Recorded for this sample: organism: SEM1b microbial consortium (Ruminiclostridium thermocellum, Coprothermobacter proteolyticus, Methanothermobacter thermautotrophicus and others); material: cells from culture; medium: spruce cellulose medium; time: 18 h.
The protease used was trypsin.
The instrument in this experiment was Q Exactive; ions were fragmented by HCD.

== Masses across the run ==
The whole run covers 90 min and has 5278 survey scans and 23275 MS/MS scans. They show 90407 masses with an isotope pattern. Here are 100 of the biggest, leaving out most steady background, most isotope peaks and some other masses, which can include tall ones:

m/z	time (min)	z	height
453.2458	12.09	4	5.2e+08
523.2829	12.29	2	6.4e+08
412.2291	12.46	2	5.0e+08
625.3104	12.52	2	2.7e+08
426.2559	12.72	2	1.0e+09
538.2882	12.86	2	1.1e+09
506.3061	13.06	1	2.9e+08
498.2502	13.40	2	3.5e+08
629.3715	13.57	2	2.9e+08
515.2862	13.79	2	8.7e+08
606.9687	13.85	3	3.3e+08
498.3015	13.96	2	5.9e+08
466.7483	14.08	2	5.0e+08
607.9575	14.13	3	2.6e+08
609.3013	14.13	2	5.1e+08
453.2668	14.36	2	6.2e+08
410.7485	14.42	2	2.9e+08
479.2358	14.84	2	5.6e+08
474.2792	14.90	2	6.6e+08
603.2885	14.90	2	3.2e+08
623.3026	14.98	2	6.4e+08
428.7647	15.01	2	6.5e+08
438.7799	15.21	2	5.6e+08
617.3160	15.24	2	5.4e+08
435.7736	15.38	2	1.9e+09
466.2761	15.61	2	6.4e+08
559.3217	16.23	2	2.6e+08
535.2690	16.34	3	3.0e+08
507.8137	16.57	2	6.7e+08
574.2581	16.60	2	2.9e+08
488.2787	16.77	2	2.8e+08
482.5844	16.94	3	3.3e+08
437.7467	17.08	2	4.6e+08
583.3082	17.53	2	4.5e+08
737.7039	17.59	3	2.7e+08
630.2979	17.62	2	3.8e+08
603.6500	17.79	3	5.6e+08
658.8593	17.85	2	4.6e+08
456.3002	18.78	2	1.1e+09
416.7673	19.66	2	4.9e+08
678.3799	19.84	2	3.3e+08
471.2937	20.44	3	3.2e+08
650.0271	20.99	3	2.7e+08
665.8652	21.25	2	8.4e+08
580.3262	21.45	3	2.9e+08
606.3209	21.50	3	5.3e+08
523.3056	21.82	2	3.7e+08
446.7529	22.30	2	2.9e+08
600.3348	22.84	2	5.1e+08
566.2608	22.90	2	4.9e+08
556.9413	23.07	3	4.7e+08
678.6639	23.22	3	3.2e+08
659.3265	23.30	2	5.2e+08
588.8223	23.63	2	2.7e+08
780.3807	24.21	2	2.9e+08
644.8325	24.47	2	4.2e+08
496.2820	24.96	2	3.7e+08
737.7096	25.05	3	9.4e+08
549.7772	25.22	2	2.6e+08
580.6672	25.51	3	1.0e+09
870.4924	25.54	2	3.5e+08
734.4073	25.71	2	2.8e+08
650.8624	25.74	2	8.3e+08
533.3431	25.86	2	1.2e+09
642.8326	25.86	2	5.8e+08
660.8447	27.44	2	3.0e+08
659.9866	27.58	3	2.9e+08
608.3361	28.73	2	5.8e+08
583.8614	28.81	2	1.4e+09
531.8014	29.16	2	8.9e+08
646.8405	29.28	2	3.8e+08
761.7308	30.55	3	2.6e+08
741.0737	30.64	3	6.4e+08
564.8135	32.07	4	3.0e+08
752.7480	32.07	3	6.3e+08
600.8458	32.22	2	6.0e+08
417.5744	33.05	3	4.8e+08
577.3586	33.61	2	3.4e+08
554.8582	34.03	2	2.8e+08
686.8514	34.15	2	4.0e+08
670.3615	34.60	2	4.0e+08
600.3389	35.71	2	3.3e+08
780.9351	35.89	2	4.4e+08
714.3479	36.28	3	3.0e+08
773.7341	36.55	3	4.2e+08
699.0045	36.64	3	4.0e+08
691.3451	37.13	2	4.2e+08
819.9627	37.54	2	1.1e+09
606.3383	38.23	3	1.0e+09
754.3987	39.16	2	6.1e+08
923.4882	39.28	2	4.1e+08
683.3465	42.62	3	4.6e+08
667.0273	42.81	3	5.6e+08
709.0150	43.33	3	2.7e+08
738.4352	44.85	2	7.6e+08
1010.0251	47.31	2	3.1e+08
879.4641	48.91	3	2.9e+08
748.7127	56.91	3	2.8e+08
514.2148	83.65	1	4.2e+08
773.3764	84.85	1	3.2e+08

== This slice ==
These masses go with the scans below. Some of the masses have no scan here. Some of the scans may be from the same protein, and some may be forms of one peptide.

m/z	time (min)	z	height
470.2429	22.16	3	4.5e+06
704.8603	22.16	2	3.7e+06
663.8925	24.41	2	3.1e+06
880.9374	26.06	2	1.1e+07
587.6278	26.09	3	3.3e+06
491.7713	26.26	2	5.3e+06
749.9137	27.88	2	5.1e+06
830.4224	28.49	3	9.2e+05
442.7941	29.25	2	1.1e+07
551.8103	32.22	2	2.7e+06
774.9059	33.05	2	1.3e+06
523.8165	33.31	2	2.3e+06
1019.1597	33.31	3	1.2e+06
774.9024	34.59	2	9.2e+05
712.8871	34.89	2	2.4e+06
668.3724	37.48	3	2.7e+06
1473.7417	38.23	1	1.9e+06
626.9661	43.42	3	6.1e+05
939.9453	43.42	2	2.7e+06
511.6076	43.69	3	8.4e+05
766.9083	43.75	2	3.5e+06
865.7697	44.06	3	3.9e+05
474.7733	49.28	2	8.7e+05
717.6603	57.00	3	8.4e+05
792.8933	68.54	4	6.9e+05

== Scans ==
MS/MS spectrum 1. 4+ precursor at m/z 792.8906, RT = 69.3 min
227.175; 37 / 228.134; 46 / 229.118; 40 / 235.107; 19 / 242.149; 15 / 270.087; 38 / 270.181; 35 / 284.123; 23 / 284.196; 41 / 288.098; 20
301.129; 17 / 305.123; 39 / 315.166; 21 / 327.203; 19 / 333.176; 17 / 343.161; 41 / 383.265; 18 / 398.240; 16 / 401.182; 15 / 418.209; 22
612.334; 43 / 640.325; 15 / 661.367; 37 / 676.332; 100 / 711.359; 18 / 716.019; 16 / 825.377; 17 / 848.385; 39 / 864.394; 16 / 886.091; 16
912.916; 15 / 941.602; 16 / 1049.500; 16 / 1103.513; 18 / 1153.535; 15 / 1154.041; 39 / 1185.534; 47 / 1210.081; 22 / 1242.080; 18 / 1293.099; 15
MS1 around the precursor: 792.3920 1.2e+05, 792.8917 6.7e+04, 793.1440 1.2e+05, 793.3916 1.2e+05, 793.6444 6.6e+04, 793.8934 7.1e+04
Identified fragments: none made
Match: unassigned

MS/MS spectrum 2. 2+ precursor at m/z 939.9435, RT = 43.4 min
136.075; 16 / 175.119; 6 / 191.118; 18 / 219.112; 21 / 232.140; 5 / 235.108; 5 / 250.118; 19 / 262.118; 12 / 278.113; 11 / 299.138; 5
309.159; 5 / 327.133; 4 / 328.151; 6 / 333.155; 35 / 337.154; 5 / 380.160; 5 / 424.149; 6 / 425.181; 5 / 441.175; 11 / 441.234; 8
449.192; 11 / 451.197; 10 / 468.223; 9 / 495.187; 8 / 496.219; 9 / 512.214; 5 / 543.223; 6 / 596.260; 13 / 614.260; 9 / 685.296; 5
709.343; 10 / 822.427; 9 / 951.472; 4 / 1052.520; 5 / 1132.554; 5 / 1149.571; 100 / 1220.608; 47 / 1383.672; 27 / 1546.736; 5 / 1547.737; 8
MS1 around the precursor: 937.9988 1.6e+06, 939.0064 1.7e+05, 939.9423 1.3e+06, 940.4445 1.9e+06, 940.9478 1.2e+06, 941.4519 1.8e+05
Identified fragments:
immonium Y: 136.075
y1: 175.119
a2: 191.118
b2: 219.112
y2: 232.140
internal YA: 235.108
internal NY-28: 250.118
internal FN: 262.118
internal NY: 278.113
internal YY-28: 299.138
internal YY: 327.133
internal PTE: 328.151
b3: 333.155
internal FNY: 425.181
internal NYY: 441.175
internal PTEI: 441.234
y4: 449.192
a4: 468.223
b4: 496.219
internal NYYA: 512.214
y5: 596.260
y6: 709.343
y7: 822.427
y8: 951.472
y9: 1052.520
y10-17: 1132.554
y10: 1149.571
y11: 1220.608
y12: 1383.672
y13: 1546.736
y13 iso1: 1547.737
Match: AFNYYAPTEIIFGC(+57.02)GR, very strong

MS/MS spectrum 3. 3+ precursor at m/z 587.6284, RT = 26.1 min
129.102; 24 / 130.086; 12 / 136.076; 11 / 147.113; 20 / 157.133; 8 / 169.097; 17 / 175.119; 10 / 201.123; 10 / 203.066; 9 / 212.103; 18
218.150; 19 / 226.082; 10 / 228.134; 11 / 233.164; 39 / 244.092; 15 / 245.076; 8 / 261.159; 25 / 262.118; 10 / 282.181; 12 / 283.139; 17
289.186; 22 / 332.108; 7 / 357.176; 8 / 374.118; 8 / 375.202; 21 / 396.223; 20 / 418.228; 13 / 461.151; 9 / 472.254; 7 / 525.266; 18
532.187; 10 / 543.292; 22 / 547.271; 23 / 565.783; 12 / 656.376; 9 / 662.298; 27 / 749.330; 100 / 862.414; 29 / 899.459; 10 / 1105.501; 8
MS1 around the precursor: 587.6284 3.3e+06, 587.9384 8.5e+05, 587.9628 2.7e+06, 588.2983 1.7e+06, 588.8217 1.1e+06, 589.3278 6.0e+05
Identified fragments:
y1-18: 129.102
y1-17: 130.086
y1: 147.113
internal PA: 169.097
y2-17: 201.123
internal SD: 203.066
internal NP: 212.103
y2: 218.150
internal NE-18: 226.082
internal LN: 228.134
a2: 233.164
internal NE: 244.092
internal DE: 245.076
b2: 261.159
internal FN: 262.118
internal PAL: 282.181
internal NPA: 283.139
y3: 289.186
internal SDE: 332.108
internal LNE: 357.176
internal DEE: 374.118
b3: 375.202
internal NPAL: 396.223
y4: 418.228
internal SDEE: 461.151
b4: 472.254
internal PALNE: 525.266
b5: 543.292
y5: 547.271
b6: 656.376
y6: 662.298
y7: 749.330
y8: 862.414
b8: 899.459
y10: 1105.501
Match: IFNPALNELSDEEAAK, very strong

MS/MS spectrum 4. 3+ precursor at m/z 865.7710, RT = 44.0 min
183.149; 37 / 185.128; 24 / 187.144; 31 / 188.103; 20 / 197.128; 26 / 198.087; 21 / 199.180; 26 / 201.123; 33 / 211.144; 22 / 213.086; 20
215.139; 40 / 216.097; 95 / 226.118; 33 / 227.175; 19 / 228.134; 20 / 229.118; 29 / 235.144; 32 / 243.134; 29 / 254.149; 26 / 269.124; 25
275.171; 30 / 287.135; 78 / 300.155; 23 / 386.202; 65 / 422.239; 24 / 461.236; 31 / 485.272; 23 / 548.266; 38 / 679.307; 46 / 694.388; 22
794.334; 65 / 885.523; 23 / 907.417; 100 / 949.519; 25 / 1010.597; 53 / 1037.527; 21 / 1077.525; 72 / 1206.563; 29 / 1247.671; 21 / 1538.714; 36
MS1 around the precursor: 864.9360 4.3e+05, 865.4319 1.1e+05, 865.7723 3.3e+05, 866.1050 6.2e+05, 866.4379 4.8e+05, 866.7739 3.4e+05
Identified fragments:
internal TI-28: 187.144
a2: 188.103
internal TI-18: 197.128
b2-18: 198.087
internal II-28: 199.180
y2-17: 201.123
internal TI: 215.139
b2: 216.097
internal II: 227.175
internal ID: 229.118
b3-18: 269.124
y3: 275.171
b3: 287.135
internal EGI: 300.155
b4: 386.202
y5: 461.236
b5: 485.272
y6: 548.266
y7: 679.307
y8: 794.334
y9: 907.417
y11: 1077.525
y12: 1206.563
y15: 1538.714
Match: NTAVVTTGTIVGFQEGIIDMSGEGAK, very strong

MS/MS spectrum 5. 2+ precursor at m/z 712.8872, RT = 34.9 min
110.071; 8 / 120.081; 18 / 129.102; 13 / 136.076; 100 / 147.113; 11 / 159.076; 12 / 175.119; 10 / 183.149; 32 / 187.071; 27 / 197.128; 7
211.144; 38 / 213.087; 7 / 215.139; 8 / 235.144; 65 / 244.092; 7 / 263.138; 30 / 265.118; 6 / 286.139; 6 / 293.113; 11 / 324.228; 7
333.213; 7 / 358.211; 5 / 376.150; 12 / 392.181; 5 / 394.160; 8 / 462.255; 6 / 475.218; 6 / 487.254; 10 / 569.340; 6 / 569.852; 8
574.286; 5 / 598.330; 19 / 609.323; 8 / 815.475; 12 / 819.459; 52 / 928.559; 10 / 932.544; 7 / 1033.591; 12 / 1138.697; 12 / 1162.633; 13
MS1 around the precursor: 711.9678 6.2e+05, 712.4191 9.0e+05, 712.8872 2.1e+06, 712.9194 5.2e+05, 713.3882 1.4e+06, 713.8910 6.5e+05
Identified fragments:
immonium F: 120.081
y1-18: 129.102
immonium Y: 136.076
y1: 147.113
internal LP-28: 183.149
internal TL-18: 197.128
internal LP: 211.144
internal TL: 215.139
a2: 235.144
b2: 263.138
internal YE-28: 265.118
internal YE: 293.113
internal LPL: 324.228
y3: 333.213
internal PLF: 358.211
internal YET-18: 376.150
b3: 392.181
internal YET: 394.160
y4: 462.255
b4-18: 475.218
internal PLFE: 487.254
internal PLFES: 574.286
y5: 609.323
y7: 819.459
y8: 932.544
y9: 1033.591
y10: 1162.633
Match: VYETLPLFESVK, very strong
Probably co-isolated: DAVPLIFVTHLAK/2 at m/z 712.42, with b2 187.071, b3 286.139, y5 569.340, y7 815.475, y8 928.559, y10 1138.697

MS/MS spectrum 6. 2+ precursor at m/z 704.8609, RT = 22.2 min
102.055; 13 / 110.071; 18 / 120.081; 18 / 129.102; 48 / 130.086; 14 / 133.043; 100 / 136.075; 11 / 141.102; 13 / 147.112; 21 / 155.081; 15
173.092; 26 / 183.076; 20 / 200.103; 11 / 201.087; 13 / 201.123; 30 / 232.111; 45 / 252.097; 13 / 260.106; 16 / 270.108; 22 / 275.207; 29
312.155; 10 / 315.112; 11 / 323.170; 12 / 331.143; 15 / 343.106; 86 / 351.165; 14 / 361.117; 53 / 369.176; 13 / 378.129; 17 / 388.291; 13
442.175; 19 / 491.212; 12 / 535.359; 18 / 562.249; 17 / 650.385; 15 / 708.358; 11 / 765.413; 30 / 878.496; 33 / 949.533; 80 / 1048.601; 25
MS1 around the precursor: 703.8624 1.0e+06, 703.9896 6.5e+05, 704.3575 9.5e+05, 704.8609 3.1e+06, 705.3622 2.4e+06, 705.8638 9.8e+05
Identified fragments:
a1: 102.055
immonium F: 120.081
y1-18: 129.102
y1-17: 130.086
immonium C(cam): 133.043
y1: 147.112
a2: 173.092
b2-18: 183.076
b2: 201.087
internal C(+57.02)V-28: 232.111
internal C(+57.02)V: 260.106
y2: 275.207
internal AC(+57.02)V: 331.143
b3-18: 343.106
b3: 361.117
internal DDF: 378.129
y3: 388.291
b4-18: 442.175
internal IDDF: 491.212
y4: 535.359
y5: 650.385
y6: 765.413
y7: 878.496
y8: 949.533
y9: 1048.601
Match: EAC(+57.02)VAIDDFLKK, very strong

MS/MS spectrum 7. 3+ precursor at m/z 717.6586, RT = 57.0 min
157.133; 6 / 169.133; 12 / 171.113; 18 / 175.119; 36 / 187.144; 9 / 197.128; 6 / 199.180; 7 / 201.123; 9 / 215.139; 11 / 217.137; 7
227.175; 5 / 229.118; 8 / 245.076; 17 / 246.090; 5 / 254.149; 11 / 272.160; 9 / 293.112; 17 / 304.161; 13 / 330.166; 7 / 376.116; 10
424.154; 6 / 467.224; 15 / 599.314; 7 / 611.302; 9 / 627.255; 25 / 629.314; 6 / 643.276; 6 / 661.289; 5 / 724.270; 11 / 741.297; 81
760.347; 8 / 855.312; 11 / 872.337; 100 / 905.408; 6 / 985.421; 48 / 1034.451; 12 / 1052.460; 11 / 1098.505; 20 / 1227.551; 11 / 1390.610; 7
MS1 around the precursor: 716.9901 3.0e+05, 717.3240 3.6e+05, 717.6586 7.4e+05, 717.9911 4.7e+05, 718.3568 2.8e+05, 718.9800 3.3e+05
Identified fragments:
b2: 171.113
y1: 175.119
internal TI-28: 187.144
internal TI-18: 197.128
internal LL-28: 199.180
internal ID-28: 201.123
internal TI: 215.139
internal LL: 227.175
internal ID: 229.118
internal DE: 245.076
internal MN: 246.090
b3-18: 254.149
b3: 272.160
internal YE: 293.112
y2: 304.161
internal TID: 330.166
internal DEM: 376.116
internal EMY: 424.154
y3: 467.224
b6-18: 611.302
y4: 627.255
b6: 629.314
y5-17: 724.270
y5: 741.297
b7: 760.347
y6-17: 855.312
y6: 872.337
b8-18: 905.408
y7: 985.421
b9-18: 1034.451
b9: 1052.460
y8: 1098.505
y9: 1227.551
y10: 1390.610
Match: VATIDEMYELLMNC(+57.02)YER as its M+1 isotope, very strong

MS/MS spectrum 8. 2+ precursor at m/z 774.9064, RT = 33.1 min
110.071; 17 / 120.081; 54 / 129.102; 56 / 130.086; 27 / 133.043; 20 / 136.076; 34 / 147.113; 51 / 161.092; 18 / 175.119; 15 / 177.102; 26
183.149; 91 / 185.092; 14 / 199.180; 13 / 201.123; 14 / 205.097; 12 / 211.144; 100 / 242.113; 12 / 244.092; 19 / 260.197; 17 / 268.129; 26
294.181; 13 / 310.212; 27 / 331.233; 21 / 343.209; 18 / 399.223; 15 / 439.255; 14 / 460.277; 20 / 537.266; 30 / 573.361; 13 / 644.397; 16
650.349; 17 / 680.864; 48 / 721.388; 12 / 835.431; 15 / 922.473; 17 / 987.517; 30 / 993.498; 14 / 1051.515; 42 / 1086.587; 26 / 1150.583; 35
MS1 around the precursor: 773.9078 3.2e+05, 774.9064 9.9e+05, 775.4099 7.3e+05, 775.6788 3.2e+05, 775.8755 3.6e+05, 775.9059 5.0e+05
Identified fragments:
y1-18: 129.102
y1-17: 130.086
y1: 147.113
a2: 161.092
y2: 260.197
b3-18: 268.129
internal PLV: 310.212
y3: 331.233
b4: 399.223
internal PLVE: 439.255
y4: 460.277
y5: 573.361
y6: 644.397
y12^2: 680.864
y8: 922.473
y9-64: 987.517
y9: 1051.515
y10-64: 1086.587
y10: 1150.583
Match: TSPLVEM(+15.99)MAIEAIK, weak; or TSPLVEMM(+15.99)AIEAIK, weak
Same sequence; the site is what is uncertain.

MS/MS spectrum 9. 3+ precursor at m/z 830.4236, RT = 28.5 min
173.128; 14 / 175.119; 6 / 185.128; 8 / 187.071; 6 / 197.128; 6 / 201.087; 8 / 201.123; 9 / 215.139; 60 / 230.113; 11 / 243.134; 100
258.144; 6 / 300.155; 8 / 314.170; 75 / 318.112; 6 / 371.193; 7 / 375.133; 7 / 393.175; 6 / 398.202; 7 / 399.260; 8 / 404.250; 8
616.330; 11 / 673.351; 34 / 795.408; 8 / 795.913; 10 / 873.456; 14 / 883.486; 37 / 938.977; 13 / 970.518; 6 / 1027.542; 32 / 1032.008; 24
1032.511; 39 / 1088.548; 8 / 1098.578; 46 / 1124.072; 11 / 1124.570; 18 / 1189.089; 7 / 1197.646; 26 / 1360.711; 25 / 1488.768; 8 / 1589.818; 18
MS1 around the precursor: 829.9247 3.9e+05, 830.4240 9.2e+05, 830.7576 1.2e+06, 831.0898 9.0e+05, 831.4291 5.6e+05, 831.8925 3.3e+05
Identified fragments:
internal VT-28: 173.128
internal AL: 185.128
internal GE: 187.071
internal EA: 201.087
internal VT: 201.123
a2: 215.139
internal TQ: 230.113
b2: 243.134
y2-18: 258.144
y5-17^2: 300.155
b3: 314.170
internal GEM: 318.112
internal EALG: 371.193
internal GEMG: 375.133
internal TQY: 393.175
internal GPDK: 398.202
y3: 404.250
y5: 616.330
y6: 673.351
y15^2: 795.408
y15^2 iso1: 795.913
y17^2: 873.456
y8: 883.486
y18^2: 938.977
y9: 970.518
y10: 1027.542
y20^2: 1032.008
y20^2 iso1: 1032.511
y21^2: 1088.548
y11: 1098.578
y22^2: 1124.072
y22^2 iso1: 1124.570
y12: 1197.646
y13: 1360.711
y14: 1488.768
y15: 1589.818
Match: IEALGEMGVTQYVAGSPIGPDKEK, very strong

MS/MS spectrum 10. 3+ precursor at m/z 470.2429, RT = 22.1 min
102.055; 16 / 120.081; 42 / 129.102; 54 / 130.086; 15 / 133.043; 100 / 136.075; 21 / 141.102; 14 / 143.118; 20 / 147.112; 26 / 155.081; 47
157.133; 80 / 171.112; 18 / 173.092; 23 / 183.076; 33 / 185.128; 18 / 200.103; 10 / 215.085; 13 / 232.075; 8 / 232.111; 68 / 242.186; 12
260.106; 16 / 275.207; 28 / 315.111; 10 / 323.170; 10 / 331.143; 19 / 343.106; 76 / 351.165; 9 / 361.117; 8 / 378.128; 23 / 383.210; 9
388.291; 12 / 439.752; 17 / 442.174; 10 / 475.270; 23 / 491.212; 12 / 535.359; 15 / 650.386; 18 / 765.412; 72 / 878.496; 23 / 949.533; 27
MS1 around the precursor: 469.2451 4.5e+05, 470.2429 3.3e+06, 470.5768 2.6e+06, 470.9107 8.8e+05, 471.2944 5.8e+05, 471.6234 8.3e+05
Same neutral mass as scan 6, at another charge and at about the same time. The peaks in common include that scan's y1, y2, y3, y4, y5, y6, y7 and y8.
Identified fragments:
a1: 102.055
immonium F: 120.081
y1-18: 129.102
y1-17: 130.086
immonium C(cam): 133.043
internal VA-28: 143.118
y1: 147.112
internal AI-28: 157.133
internal VA: 171.112
a2: 173.092
b2-18: 183.076
internal AI: 185.128
internal AC(+57.02): 232.075
internal C(+57.02)V-28: 232.111
internal LK: 242.186
internal C(+57.02)V: 260.106
y2: 275.207
internal AC(+57.02)V: 331.143
b3-18: 343.106
b3: 361.117
internal DDF: 378.128
y6^2: 383.210
y3: 388.291
y7^2: 439.752
b4-18: 442.174
y8^2: 475.270
internal IDDF: 491.212
y4: 535.359
y5: 650.386
y6: 765.412
y7: 878.496
y8: 949.533
Match: EAC(+57.02)VAIDDFLKK, very strong

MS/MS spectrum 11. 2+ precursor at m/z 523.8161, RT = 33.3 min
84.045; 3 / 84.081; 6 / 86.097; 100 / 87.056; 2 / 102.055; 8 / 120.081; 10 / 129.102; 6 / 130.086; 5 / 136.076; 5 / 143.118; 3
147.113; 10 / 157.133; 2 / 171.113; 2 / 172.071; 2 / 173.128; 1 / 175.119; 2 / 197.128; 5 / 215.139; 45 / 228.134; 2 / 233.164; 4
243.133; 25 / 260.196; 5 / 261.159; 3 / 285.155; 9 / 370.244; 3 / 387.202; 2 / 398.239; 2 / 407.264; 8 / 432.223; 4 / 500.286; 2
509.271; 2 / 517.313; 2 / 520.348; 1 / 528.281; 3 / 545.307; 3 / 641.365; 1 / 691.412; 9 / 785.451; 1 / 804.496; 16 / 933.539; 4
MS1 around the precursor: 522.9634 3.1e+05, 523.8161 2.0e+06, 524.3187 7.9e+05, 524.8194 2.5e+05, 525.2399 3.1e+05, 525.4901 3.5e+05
Identified fragments:
immonium E-18: 84.045
immonium K-17: 84.081
immonium L/I: 86.097
immonium N: 87.056
immonium E: 102.055
immonium F: 120.081
y1-18: 129.102
y1-17: 130.086
internal LG-28: 143.118
y1: 147.113
internal LG: 171.113
internal GN: 172.071
a2: 215.139
internal NI: 228.134
internal IF-28: 233.164
b2: 243.133
y2: 260.196
internal IF: 261.159
internal LGN: 285.155
internal LGNI: 398.239
y3: 407.264
internal GNIF: 432.223
b5-18: 509.271
y4: 520.348
y6: 691.412
y7: 804.496
y8: 933.539
Match: LELGNIFIK, very strong

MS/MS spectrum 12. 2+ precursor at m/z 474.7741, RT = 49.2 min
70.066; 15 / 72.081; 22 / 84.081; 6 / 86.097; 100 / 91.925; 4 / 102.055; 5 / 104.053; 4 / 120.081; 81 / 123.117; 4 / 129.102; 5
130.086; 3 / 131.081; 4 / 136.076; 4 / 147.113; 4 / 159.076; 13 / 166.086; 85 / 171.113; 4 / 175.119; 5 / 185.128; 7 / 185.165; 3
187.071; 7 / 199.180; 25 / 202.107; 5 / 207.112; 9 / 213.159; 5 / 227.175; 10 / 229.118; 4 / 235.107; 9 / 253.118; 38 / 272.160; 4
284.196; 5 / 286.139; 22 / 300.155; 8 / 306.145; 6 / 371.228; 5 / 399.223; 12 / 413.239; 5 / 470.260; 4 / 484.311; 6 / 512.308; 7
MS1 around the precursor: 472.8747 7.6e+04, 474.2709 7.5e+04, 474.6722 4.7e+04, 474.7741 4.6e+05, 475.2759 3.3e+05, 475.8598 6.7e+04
Identified fragments:
immonium V: 72.081
immonium L/I: 86.097
immonium E: 102.055
immonium F: 120.081
internal AS-28: 131.081
internal AS: 159.076
y1: 166.086
internal LG: 171.113
internal IA: 185.128
internal VI-28: 185.165
internal GE: 187.071
a2: 199.180
internal VI: 213.159
b2: 227.175
internal EV: 229.118
y2-18: 235.107
y2: 253.118
internal IAS: 272.160
b3: 284.196
internal GEV: 286.139
internal LGE: 300.155
y3-18: 306.145
internal VIAS: 371.228
internal LGEV: 399.223
b4: 413.239
a5: 484.311
b5: 512.308
Match: LLGEVIASF, very strong

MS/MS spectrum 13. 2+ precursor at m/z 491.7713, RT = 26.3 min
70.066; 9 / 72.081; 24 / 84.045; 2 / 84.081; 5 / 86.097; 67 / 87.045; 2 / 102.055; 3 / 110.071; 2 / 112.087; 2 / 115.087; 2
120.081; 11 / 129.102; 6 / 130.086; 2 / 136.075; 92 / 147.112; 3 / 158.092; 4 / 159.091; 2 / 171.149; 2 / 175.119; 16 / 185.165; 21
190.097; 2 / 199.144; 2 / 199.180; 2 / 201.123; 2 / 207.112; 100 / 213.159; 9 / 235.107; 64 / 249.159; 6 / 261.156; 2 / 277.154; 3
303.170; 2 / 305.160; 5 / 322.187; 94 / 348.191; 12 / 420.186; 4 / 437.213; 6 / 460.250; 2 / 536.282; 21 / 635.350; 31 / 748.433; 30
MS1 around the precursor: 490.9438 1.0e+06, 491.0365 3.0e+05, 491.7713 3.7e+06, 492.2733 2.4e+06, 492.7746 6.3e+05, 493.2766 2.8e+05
Identified fragments:
immonium V: 72.081
immonium L/I: 86.097
immonium R-17: 112.087
immonium F: 120.081
immonium Y: 136.075
y1-17: 158.092
internal VV-28: 171.149
y1: 175.119
internal IV-28: 185.165
internal VV: 199.144
a2: 207.112
internal IV: 213.159
b2: 235.107
internal YI-28: 249.159
internal YI: 277.154
y2-17: 305.160
y2: 322.187
b3: 348.191
y3-17: 420.186
y3: 437.213
y4: 536.282
y5: 635.350
y6: 748.433
Match: AYIVVDFR, very strong

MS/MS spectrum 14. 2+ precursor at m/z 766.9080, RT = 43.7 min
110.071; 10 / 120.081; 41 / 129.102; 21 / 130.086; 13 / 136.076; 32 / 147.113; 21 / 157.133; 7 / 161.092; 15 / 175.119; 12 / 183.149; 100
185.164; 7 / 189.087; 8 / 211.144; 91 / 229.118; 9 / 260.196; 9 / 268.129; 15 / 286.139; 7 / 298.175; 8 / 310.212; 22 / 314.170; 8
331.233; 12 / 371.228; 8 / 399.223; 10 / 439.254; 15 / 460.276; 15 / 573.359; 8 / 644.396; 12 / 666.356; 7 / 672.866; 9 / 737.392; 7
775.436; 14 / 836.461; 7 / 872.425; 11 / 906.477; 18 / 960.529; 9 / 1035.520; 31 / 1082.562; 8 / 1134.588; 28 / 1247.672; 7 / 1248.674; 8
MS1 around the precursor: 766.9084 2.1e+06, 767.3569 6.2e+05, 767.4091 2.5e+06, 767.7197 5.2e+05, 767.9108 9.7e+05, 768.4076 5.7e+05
Identified fragments:
y1-18: 129.102
y1-17: 130.086
y1: 147.113
a2: 161.092
b2: 189.087
y2: 260.196
b3-18: 268.129
b3: 286.139
internal SPL: 298.175
internal PLV: 310.212
internal AIE: 314.170
y3: 331.233
a4: 371.228
b4: 399.223
internal PLVE: 439.254
y4: 460.276
y5: 573.359
y6: 644.396
y12^2: 672.866
y7: 775.436
y8: 906.477
y9: 1035.520
y10: 1134.588
y11: 1247.672
y11 iso1: 1248.674
Match: TSPLVEMMAIEAIK, very strong

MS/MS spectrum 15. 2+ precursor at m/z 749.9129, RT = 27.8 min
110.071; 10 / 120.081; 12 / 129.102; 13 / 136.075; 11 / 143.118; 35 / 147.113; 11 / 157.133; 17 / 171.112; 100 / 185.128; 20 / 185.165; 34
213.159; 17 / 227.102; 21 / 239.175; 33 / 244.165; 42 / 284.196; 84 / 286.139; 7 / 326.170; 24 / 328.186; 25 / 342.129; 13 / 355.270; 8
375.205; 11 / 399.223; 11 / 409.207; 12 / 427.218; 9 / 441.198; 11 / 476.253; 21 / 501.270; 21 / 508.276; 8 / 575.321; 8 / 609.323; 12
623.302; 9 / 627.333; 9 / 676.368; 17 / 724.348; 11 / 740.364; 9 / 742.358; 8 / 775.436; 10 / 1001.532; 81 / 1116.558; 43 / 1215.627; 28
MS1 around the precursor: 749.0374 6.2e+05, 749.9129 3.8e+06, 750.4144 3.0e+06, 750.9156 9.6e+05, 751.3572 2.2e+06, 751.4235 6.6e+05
Identified fragments:
y1-18: 129.102
a2: 143.118
y1: 147.113
internal AI-28: 157.133
b2: 171.112
internal AI: 185.128
internal IV-28: 185.165
internal IV: 213.159
internal PE: 227.102
y2: 244.165
b3: 284.196
internal PEV: 326.170
internal IVD: 328.186
internal DPE: 342.129
y3: 375.205
internal AIVD: 399.223
internal PEVT: 427.218
internal VDPE: 441.198
y4: 476.253
y9^2: 501.270
y5: 575.321
internal PEVTVT: 627.333
y6: 676.368
y7: 775.436
y9: 1001.532
y10: 1116.558
y11: 1215.627
Match: VAIVDPEVTVTMPK, very strong

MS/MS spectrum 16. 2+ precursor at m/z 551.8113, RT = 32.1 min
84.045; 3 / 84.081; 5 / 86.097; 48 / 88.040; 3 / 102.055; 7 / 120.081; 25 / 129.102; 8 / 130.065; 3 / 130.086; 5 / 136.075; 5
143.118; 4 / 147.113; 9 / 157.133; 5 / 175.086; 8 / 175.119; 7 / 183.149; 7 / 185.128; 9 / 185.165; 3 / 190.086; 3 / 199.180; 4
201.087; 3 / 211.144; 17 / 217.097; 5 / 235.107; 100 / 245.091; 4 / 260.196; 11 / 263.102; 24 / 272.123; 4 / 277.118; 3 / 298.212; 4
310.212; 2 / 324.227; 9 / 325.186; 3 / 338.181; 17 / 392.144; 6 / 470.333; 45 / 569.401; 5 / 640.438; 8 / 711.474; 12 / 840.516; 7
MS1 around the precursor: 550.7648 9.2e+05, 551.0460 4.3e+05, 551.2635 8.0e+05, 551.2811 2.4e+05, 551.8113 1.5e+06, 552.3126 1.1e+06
Identified fragments:
immonium E-18: 84.045
immonium K-17: 84.081
immonium L/I: 86.097
a1: 88.040
immonium E: 102.055
immonium F: 120.081
y1-18: 129.102
y1-17: 130.086
y1: 147.113
internal PL-28: 183.149
internal EA: 201.087
internal PL: 211.144
a2: 235.107
b2-18: 245.091
y2: 260.196
b2: 263.102
internal EAA: 272.123
internal FE: 277.118
internal VPL: 310.212
internal PLI: 324.227
b3: 392.144
y4: 470.333
y5: 569.401
y6: 640.438
y7: 711.474
y8: 840.516
Match: DFEAAVPLIK, very strong

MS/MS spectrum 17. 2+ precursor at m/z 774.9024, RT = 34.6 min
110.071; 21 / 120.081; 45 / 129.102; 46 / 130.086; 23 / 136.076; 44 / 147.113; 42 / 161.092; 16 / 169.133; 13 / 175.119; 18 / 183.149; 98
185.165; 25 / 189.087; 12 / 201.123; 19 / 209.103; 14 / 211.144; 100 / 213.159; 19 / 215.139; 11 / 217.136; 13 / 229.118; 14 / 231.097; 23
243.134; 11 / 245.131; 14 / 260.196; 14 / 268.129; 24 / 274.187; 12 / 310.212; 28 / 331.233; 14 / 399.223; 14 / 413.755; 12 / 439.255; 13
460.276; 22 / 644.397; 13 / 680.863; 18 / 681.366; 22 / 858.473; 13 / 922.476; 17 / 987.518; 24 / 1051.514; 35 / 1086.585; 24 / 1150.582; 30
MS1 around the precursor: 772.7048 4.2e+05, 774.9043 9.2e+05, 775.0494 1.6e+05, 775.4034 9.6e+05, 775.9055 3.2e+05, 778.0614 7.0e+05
Against scan 14, this peptide measures about 15.99 Da heavier. The peaks in common include scan 14's b2, b4, y1, y2, y3, y4 and y6. Moved by the same mass, divided by the ion's charge: that scan's y8 to 922.476, y9 to 1051.514, y10 to 1150.582, y12^2 to 680.863.
Identified fragments:
y1-18: 129.102
y1-17: 130.086
y1: 147.113
a2: 161.092
b2: 189.087
y2: 260.196
b3-18: 268.129
internal PLV: 310.212
y3: 331.233
b4: 399.223
internal PLVE: 439.255
y4: 460.276
y6: 644.397
y12^2: 680.863
y12^2 iso1: 681.366
y8-64: 858.473
y8: 922.476
y9-64: 987.518
y9: 1051.514
y10-64: 1086.585
y10: 1150.582
Match: TSPLVEMM(+15.99)AIEAIK, weak; or TSPLVEM(+15.99)MAIEAIK, weak
Same sequence; the site is what is uncertain.

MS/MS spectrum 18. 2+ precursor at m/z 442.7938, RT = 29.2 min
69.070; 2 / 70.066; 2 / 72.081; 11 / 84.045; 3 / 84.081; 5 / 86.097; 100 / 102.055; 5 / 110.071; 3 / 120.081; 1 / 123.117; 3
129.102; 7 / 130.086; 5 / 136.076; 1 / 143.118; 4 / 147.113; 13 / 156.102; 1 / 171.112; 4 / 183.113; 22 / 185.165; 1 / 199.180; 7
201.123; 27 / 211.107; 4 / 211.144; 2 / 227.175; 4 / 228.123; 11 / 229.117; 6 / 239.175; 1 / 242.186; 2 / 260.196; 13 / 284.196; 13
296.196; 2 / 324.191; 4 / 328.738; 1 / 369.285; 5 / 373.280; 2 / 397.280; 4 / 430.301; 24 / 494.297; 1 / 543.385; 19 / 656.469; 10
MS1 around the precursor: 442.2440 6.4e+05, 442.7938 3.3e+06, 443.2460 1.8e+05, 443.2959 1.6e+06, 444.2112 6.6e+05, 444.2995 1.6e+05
Identified fragments:
immonium K-17: 84.081
immonium L/I: 86.097
y1-18: 129.102
y1-17: 130.086
a1: 143.118
y1: 147.113
internal LI-28: 199.180
internal ID-28: 201.123
internal LI: 227.175
internal ID: 229.117
y2-18: 242.186
y2: 260.196
b2: 284.196
a3: 369.285
y3: 373.280
b3: 397.280
b4-18: 494.297
Match: K(+42.01)LIDIIK, weak; or (+42.01)-KLIDIIK, weak
Same sequence; the site is what is uncertain.

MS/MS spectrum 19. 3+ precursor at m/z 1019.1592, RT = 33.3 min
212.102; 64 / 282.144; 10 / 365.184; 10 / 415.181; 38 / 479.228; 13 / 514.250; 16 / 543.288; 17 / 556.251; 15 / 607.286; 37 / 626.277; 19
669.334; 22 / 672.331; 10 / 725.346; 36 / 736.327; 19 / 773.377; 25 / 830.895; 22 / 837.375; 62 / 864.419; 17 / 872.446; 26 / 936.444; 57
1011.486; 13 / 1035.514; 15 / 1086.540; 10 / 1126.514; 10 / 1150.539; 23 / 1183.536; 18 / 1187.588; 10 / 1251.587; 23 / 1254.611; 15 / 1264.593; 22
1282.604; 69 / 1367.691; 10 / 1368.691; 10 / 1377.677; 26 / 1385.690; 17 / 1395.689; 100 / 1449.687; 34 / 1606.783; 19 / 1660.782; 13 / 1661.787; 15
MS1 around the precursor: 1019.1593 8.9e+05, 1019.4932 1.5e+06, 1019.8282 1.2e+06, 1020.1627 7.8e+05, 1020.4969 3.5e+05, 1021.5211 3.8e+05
Identified fragments:
internal PN: 212.102
y3: 365.184
internal PTTD: 415.181
y4: 479.228
internal PTTDV: 514.250
y6-64: 543.288
y6: 607.286
internal PNPTTD: 626.277
y7-64: 672.331
y14^2: 725.346
y7: 736.327
y8-64: 773.377
y16^2: 830.895
y8: 837.375
b8: 864.419
y9-64: 872.446
y9: 936.444
b9: 1011.486
y10: 1035.514
y11-64: 1086.540
b10: 1126.514
y11: 1150.539
b11: 1183.536
y12-64: 1187.588
y12: 1251.587
a12: 1254.611
b12-18: 1264.593
b12: 1282.604
a13: 1367.691
a13 iso1: 1368.691
b13-18: 1377.677
y14-64: 1385.690
b13: 1395.689
y14: 1449.687
b15: 1606.783
y16: 1660.782
y16 iso1: 1661.787
Match: ENGVEVVHFDGVIPNPTTDVVTEGANM(+15.99)AK, very strong

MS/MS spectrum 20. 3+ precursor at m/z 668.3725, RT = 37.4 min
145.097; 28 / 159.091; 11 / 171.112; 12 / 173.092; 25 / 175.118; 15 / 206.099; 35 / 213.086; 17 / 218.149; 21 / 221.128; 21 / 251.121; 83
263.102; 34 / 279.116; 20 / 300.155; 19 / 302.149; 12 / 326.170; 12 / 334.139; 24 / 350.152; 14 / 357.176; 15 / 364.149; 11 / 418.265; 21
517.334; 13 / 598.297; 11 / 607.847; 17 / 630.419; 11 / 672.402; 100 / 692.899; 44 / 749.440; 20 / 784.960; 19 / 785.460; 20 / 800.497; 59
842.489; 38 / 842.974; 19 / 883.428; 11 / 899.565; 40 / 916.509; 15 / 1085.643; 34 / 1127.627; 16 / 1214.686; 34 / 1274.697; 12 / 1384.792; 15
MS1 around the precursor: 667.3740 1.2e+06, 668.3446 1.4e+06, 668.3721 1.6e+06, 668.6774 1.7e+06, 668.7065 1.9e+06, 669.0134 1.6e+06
Identified fragments:
a2: 145.097
immonium W: 159.091
internal LG: 171.112
b2: 173.092
y1: 175.118
internal FD: 263.102
internal DAL: 300.155
b3-18: 302.149
internal FDA: 334.139
internal DALG: 357.176
internal TFD: 364.149
y10^2: 607.847
y6: 672.402
y12^2: 692.899
y13^2: 749.440
y14^2: 784.960
y14^2 iso1: 785.460
y7: 800.497
y8: 899.565
y9: 1085.643
y10: 1214.686
y12: 1384.792
Match: ATFDALGIEWVKPVSTIR, very strong

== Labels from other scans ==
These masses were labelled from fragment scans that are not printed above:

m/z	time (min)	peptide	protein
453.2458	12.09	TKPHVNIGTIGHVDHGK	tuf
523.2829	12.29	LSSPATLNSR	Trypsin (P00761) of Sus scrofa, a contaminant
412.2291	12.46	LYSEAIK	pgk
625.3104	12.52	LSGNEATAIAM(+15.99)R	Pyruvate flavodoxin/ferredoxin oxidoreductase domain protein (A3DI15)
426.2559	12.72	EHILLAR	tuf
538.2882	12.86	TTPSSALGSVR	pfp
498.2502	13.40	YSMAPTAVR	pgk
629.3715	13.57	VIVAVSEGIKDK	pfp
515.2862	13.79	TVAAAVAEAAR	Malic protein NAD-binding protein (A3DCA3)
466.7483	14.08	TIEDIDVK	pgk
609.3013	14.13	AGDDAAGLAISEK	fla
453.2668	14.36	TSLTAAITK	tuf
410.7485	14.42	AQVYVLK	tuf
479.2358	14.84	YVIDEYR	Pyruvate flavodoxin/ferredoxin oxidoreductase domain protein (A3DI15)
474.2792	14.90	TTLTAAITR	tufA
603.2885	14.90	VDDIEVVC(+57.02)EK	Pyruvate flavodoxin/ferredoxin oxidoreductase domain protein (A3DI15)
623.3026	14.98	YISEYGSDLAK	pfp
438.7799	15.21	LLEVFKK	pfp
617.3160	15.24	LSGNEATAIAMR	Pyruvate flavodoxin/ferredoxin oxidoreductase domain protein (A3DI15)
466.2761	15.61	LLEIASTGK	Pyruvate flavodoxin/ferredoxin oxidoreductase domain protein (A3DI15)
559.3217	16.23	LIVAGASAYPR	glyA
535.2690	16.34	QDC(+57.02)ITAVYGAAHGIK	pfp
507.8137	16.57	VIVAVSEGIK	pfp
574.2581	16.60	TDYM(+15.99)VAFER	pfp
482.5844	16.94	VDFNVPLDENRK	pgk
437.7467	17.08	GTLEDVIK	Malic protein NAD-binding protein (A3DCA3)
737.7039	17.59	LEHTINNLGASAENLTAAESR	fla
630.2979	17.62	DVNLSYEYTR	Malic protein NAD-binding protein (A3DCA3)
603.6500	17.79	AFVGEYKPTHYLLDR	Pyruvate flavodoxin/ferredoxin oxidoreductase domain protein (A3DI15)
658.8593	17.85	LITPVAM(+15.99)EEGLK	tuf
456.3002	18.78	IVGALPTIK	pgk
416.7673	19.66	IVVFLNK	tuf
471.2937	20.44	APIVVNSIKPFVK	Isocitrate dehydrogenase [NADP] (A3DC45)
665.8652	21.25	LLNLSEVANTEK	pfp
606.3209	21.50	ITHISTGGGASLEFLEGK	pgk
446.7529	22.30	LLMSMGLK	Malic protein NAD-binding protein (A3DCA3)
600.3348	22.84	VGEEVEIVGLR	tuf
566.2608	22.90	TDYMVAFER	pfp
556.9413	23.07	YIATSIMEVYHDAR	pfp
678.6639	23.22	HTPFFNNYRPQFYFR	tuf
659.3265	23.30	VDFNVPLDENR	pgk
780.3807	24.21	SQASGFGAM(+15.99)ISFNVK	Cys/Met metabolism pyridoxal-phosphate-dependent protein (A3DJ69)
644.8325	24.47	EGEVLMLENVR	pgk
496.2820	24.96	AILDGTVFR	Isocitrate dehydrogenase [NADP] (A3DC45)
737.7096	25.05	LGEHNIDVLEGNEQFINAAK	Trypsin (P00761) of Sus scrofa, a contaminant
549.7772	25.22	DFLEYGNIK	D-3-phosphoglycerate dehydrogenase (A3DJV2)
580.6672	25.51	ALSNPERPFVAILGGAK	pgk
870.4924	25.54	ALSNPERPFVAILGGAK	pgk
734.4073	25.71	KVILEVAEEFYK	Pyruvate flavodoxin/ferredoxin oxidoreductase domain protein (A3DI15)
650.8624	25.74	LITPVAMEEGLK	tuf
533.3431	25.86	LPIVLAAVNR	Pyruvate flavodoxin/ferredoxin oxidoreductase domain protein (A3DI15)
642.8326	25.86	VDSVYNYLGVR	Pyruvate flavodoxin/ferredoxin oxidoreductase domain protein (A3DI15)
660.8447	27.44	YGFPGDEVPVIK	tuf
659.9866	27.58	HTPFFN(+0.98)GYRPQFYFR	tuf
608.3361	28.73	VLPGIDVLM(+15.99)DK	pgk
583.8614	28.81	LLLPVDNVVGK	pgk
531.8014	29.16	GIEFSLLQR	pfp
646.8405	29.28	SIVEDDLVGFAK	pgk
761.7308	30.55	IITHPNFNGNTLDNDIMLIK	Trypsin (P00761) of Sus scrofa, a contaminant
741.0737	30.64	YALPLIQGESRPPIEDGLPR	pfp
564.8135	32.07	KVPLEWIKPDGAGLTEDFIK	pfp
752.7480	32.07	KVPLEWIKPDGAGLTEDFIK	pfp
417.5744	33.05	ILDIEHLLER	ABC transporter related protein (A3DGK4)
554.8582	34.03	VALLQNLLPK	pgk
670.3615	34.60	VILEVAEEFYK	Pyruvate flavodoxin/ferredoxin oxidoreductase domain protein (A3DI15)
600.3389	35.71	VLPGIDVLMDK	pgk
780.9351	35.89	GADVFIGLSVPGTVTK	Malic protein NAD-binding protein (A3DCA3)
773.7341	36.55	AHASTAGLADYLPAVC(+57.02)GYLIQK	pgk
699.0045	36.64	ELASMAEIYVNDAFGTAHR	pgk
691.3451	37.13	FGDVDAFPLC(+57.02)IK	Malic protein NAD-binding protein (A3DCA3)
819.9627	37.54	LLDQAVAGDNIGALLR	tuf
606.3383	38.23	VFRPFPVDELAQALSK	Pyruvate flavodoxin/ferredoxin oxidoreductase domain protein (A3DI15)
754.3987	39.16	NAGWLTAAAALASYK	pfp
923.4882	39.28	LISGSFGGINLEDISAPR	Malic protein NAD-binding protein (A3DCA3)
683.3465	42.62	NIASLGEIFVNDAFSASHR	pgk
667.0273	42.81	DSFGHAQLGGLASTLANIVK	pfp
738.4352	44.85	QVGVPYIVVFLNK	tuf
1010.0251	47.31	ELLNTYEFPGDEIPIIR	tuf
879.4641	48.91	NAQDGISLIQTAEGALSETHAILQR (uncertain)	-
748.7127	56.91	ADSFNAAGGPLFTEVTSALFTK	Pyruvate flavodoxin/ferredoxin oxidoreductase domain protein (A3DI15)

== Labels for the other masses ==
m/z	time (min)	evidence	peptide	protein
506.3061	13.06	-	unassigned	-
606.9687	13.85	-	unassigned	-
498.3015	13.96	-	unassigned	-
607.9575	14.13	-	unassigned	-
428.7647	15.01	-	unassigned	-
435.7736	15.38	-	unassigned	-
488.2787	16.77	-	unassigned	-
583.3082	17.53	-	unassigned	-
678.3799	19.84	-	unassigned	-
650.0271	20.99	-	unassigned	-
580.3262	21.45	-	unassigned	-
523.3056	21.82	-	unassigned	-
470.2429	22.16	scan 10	EAC(+57.02)VAIDDFLKK	Iron-containing alcohol dehydrogenase (A3DCF3)
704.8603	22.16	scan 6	EAC(+57.02)VAIDDFLKK	Iron-containing alcohol dehydrogenase (A3DCF3)
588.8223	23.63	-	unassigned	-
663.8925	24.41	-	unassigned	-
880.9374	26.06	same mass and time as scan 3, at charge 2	IFNPALNELSDEEAAK	Iron-containing alcohol dehydrogenase (A3DCF3)
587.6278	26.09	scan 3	IFNPALNELSDEEAAK	Iron-containing alcohol dehydrogenase (A3DCF3)
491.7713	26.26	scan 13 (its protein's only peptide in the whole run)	AYIVVDFR	pepP (rests on one peptide)
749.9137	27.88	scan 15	VAIVDPEVTVTMPK	Iron-containing alcohol dehydrogenase (A3DCF3)
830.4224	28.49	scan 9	IEALGEMGVTQYVAGSPIGPDKEK	mer
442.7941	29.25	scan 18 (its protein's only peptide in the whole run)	K(+42.01)LIDIIK (site uncertain)	YjjI family glycine radical enzyme (A3DFS4) (rests on one peptide)
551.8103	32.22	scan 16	DFEAAVPLIK	mer
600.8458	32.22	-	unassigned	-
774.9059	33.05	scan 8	TSPLVEM(+15.99)MAIEAIK (site uncertain)	Iron-containing alcohol dehydrogenase (A3DCF3)
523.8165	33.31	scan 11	LELGNIFIK	Glycine reductase complex component B subunits alpha and beta (Selenoprotein PB alpha/beta) (B5Y743)
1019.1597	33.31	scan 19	ENGVEVVHFDGVIPNPTTDVVTEGANM(+15.99)AK	Iron-containing alcohol dehydrogenase (A3DCF3)
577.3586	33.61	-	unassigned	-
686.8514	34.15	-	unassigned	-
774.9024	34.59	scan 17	TSPLVEMM(+15.99)AIEAIK (site uncertain)	Iron-containing alcohol dehydrogenase (A3DCF3)
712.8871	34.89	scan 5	VYETLPLFESVK	Glycine reductase complex component B subunits alpha and beta (Selenoprotein PB alpha/beta) (B5Y743)
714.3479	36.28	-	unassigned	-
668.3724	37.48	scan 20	ATFDALGIEWVKPVSTIR	mer
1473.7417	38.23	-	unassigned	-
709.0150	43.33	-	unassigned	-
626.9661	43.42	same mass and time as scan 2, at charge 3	AFNYYAPTEIIFGC(+57.02)GR	Iron-containing alcohol dehydrogenase (A3DCF3)
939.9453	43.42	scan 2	AFNYYAPTEIIFGC(+57.02)GR	Iron-containing alcohol dehydrogenase (A3DCF3)
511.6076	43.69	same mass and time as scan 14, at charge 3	TSPLVEMMAIEAIK	Iron-containing alcohol dehydrogenase (A3DCF3)
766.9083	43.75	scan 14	TSPLVEMMAIEAIK	Iron-containing alcohol dehydrogenase (A3DCF3)
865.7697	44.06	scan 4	NTAVVTTGTIVGFQEGIIDMSGEGAK	Glycine reductase complex component B subunits alpha and beta (Selenoprotein PB alpha/beta) (B5Y743)
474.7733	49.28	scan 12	LLGEVIASF	mer
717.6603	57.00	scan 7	VATIDEMYELLMNC(+57.02)YER as its M+1 isotope	Iron-containing alcohol dehydrogenase (A3DCF3)
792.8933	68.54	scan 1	unassigned	-
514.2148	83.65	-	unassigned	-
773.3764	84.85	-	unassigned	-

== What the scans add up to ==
- Scans 2, 3, 6, 7, 8, 10, 14, 15, 17 and 19: 7 peptides of Iron-containing alcohol dehydrogenase (Cthe_0394, A3DCF3, Acetivibrio thermocellus). These scans cover residues 3-18, 57-85, 173-186, 209-222, 308-335 and 371-387 of its 389 residues.
- Scans 4, 5 and 11: 3 peptides of Glycine reductase complex component B subunits alpha and beta (Selenoprotein PB alpha/beta) (COPRO5265_0221, B5Y743, Coprothermobacter proteolyticus). These scans cover residues 3-11, 99-124 and 178-189 of its 428 residues.
- Scans 9, 12, 16 and 20: 4 peptides of 5,10-methylenetetrahydromethanopterin reductase (mer, O27784, Methanothermobacter thermautotrophicus). These scans cover residues 98-115, 177-186, 286-309 and 313-321 of its 321 residues.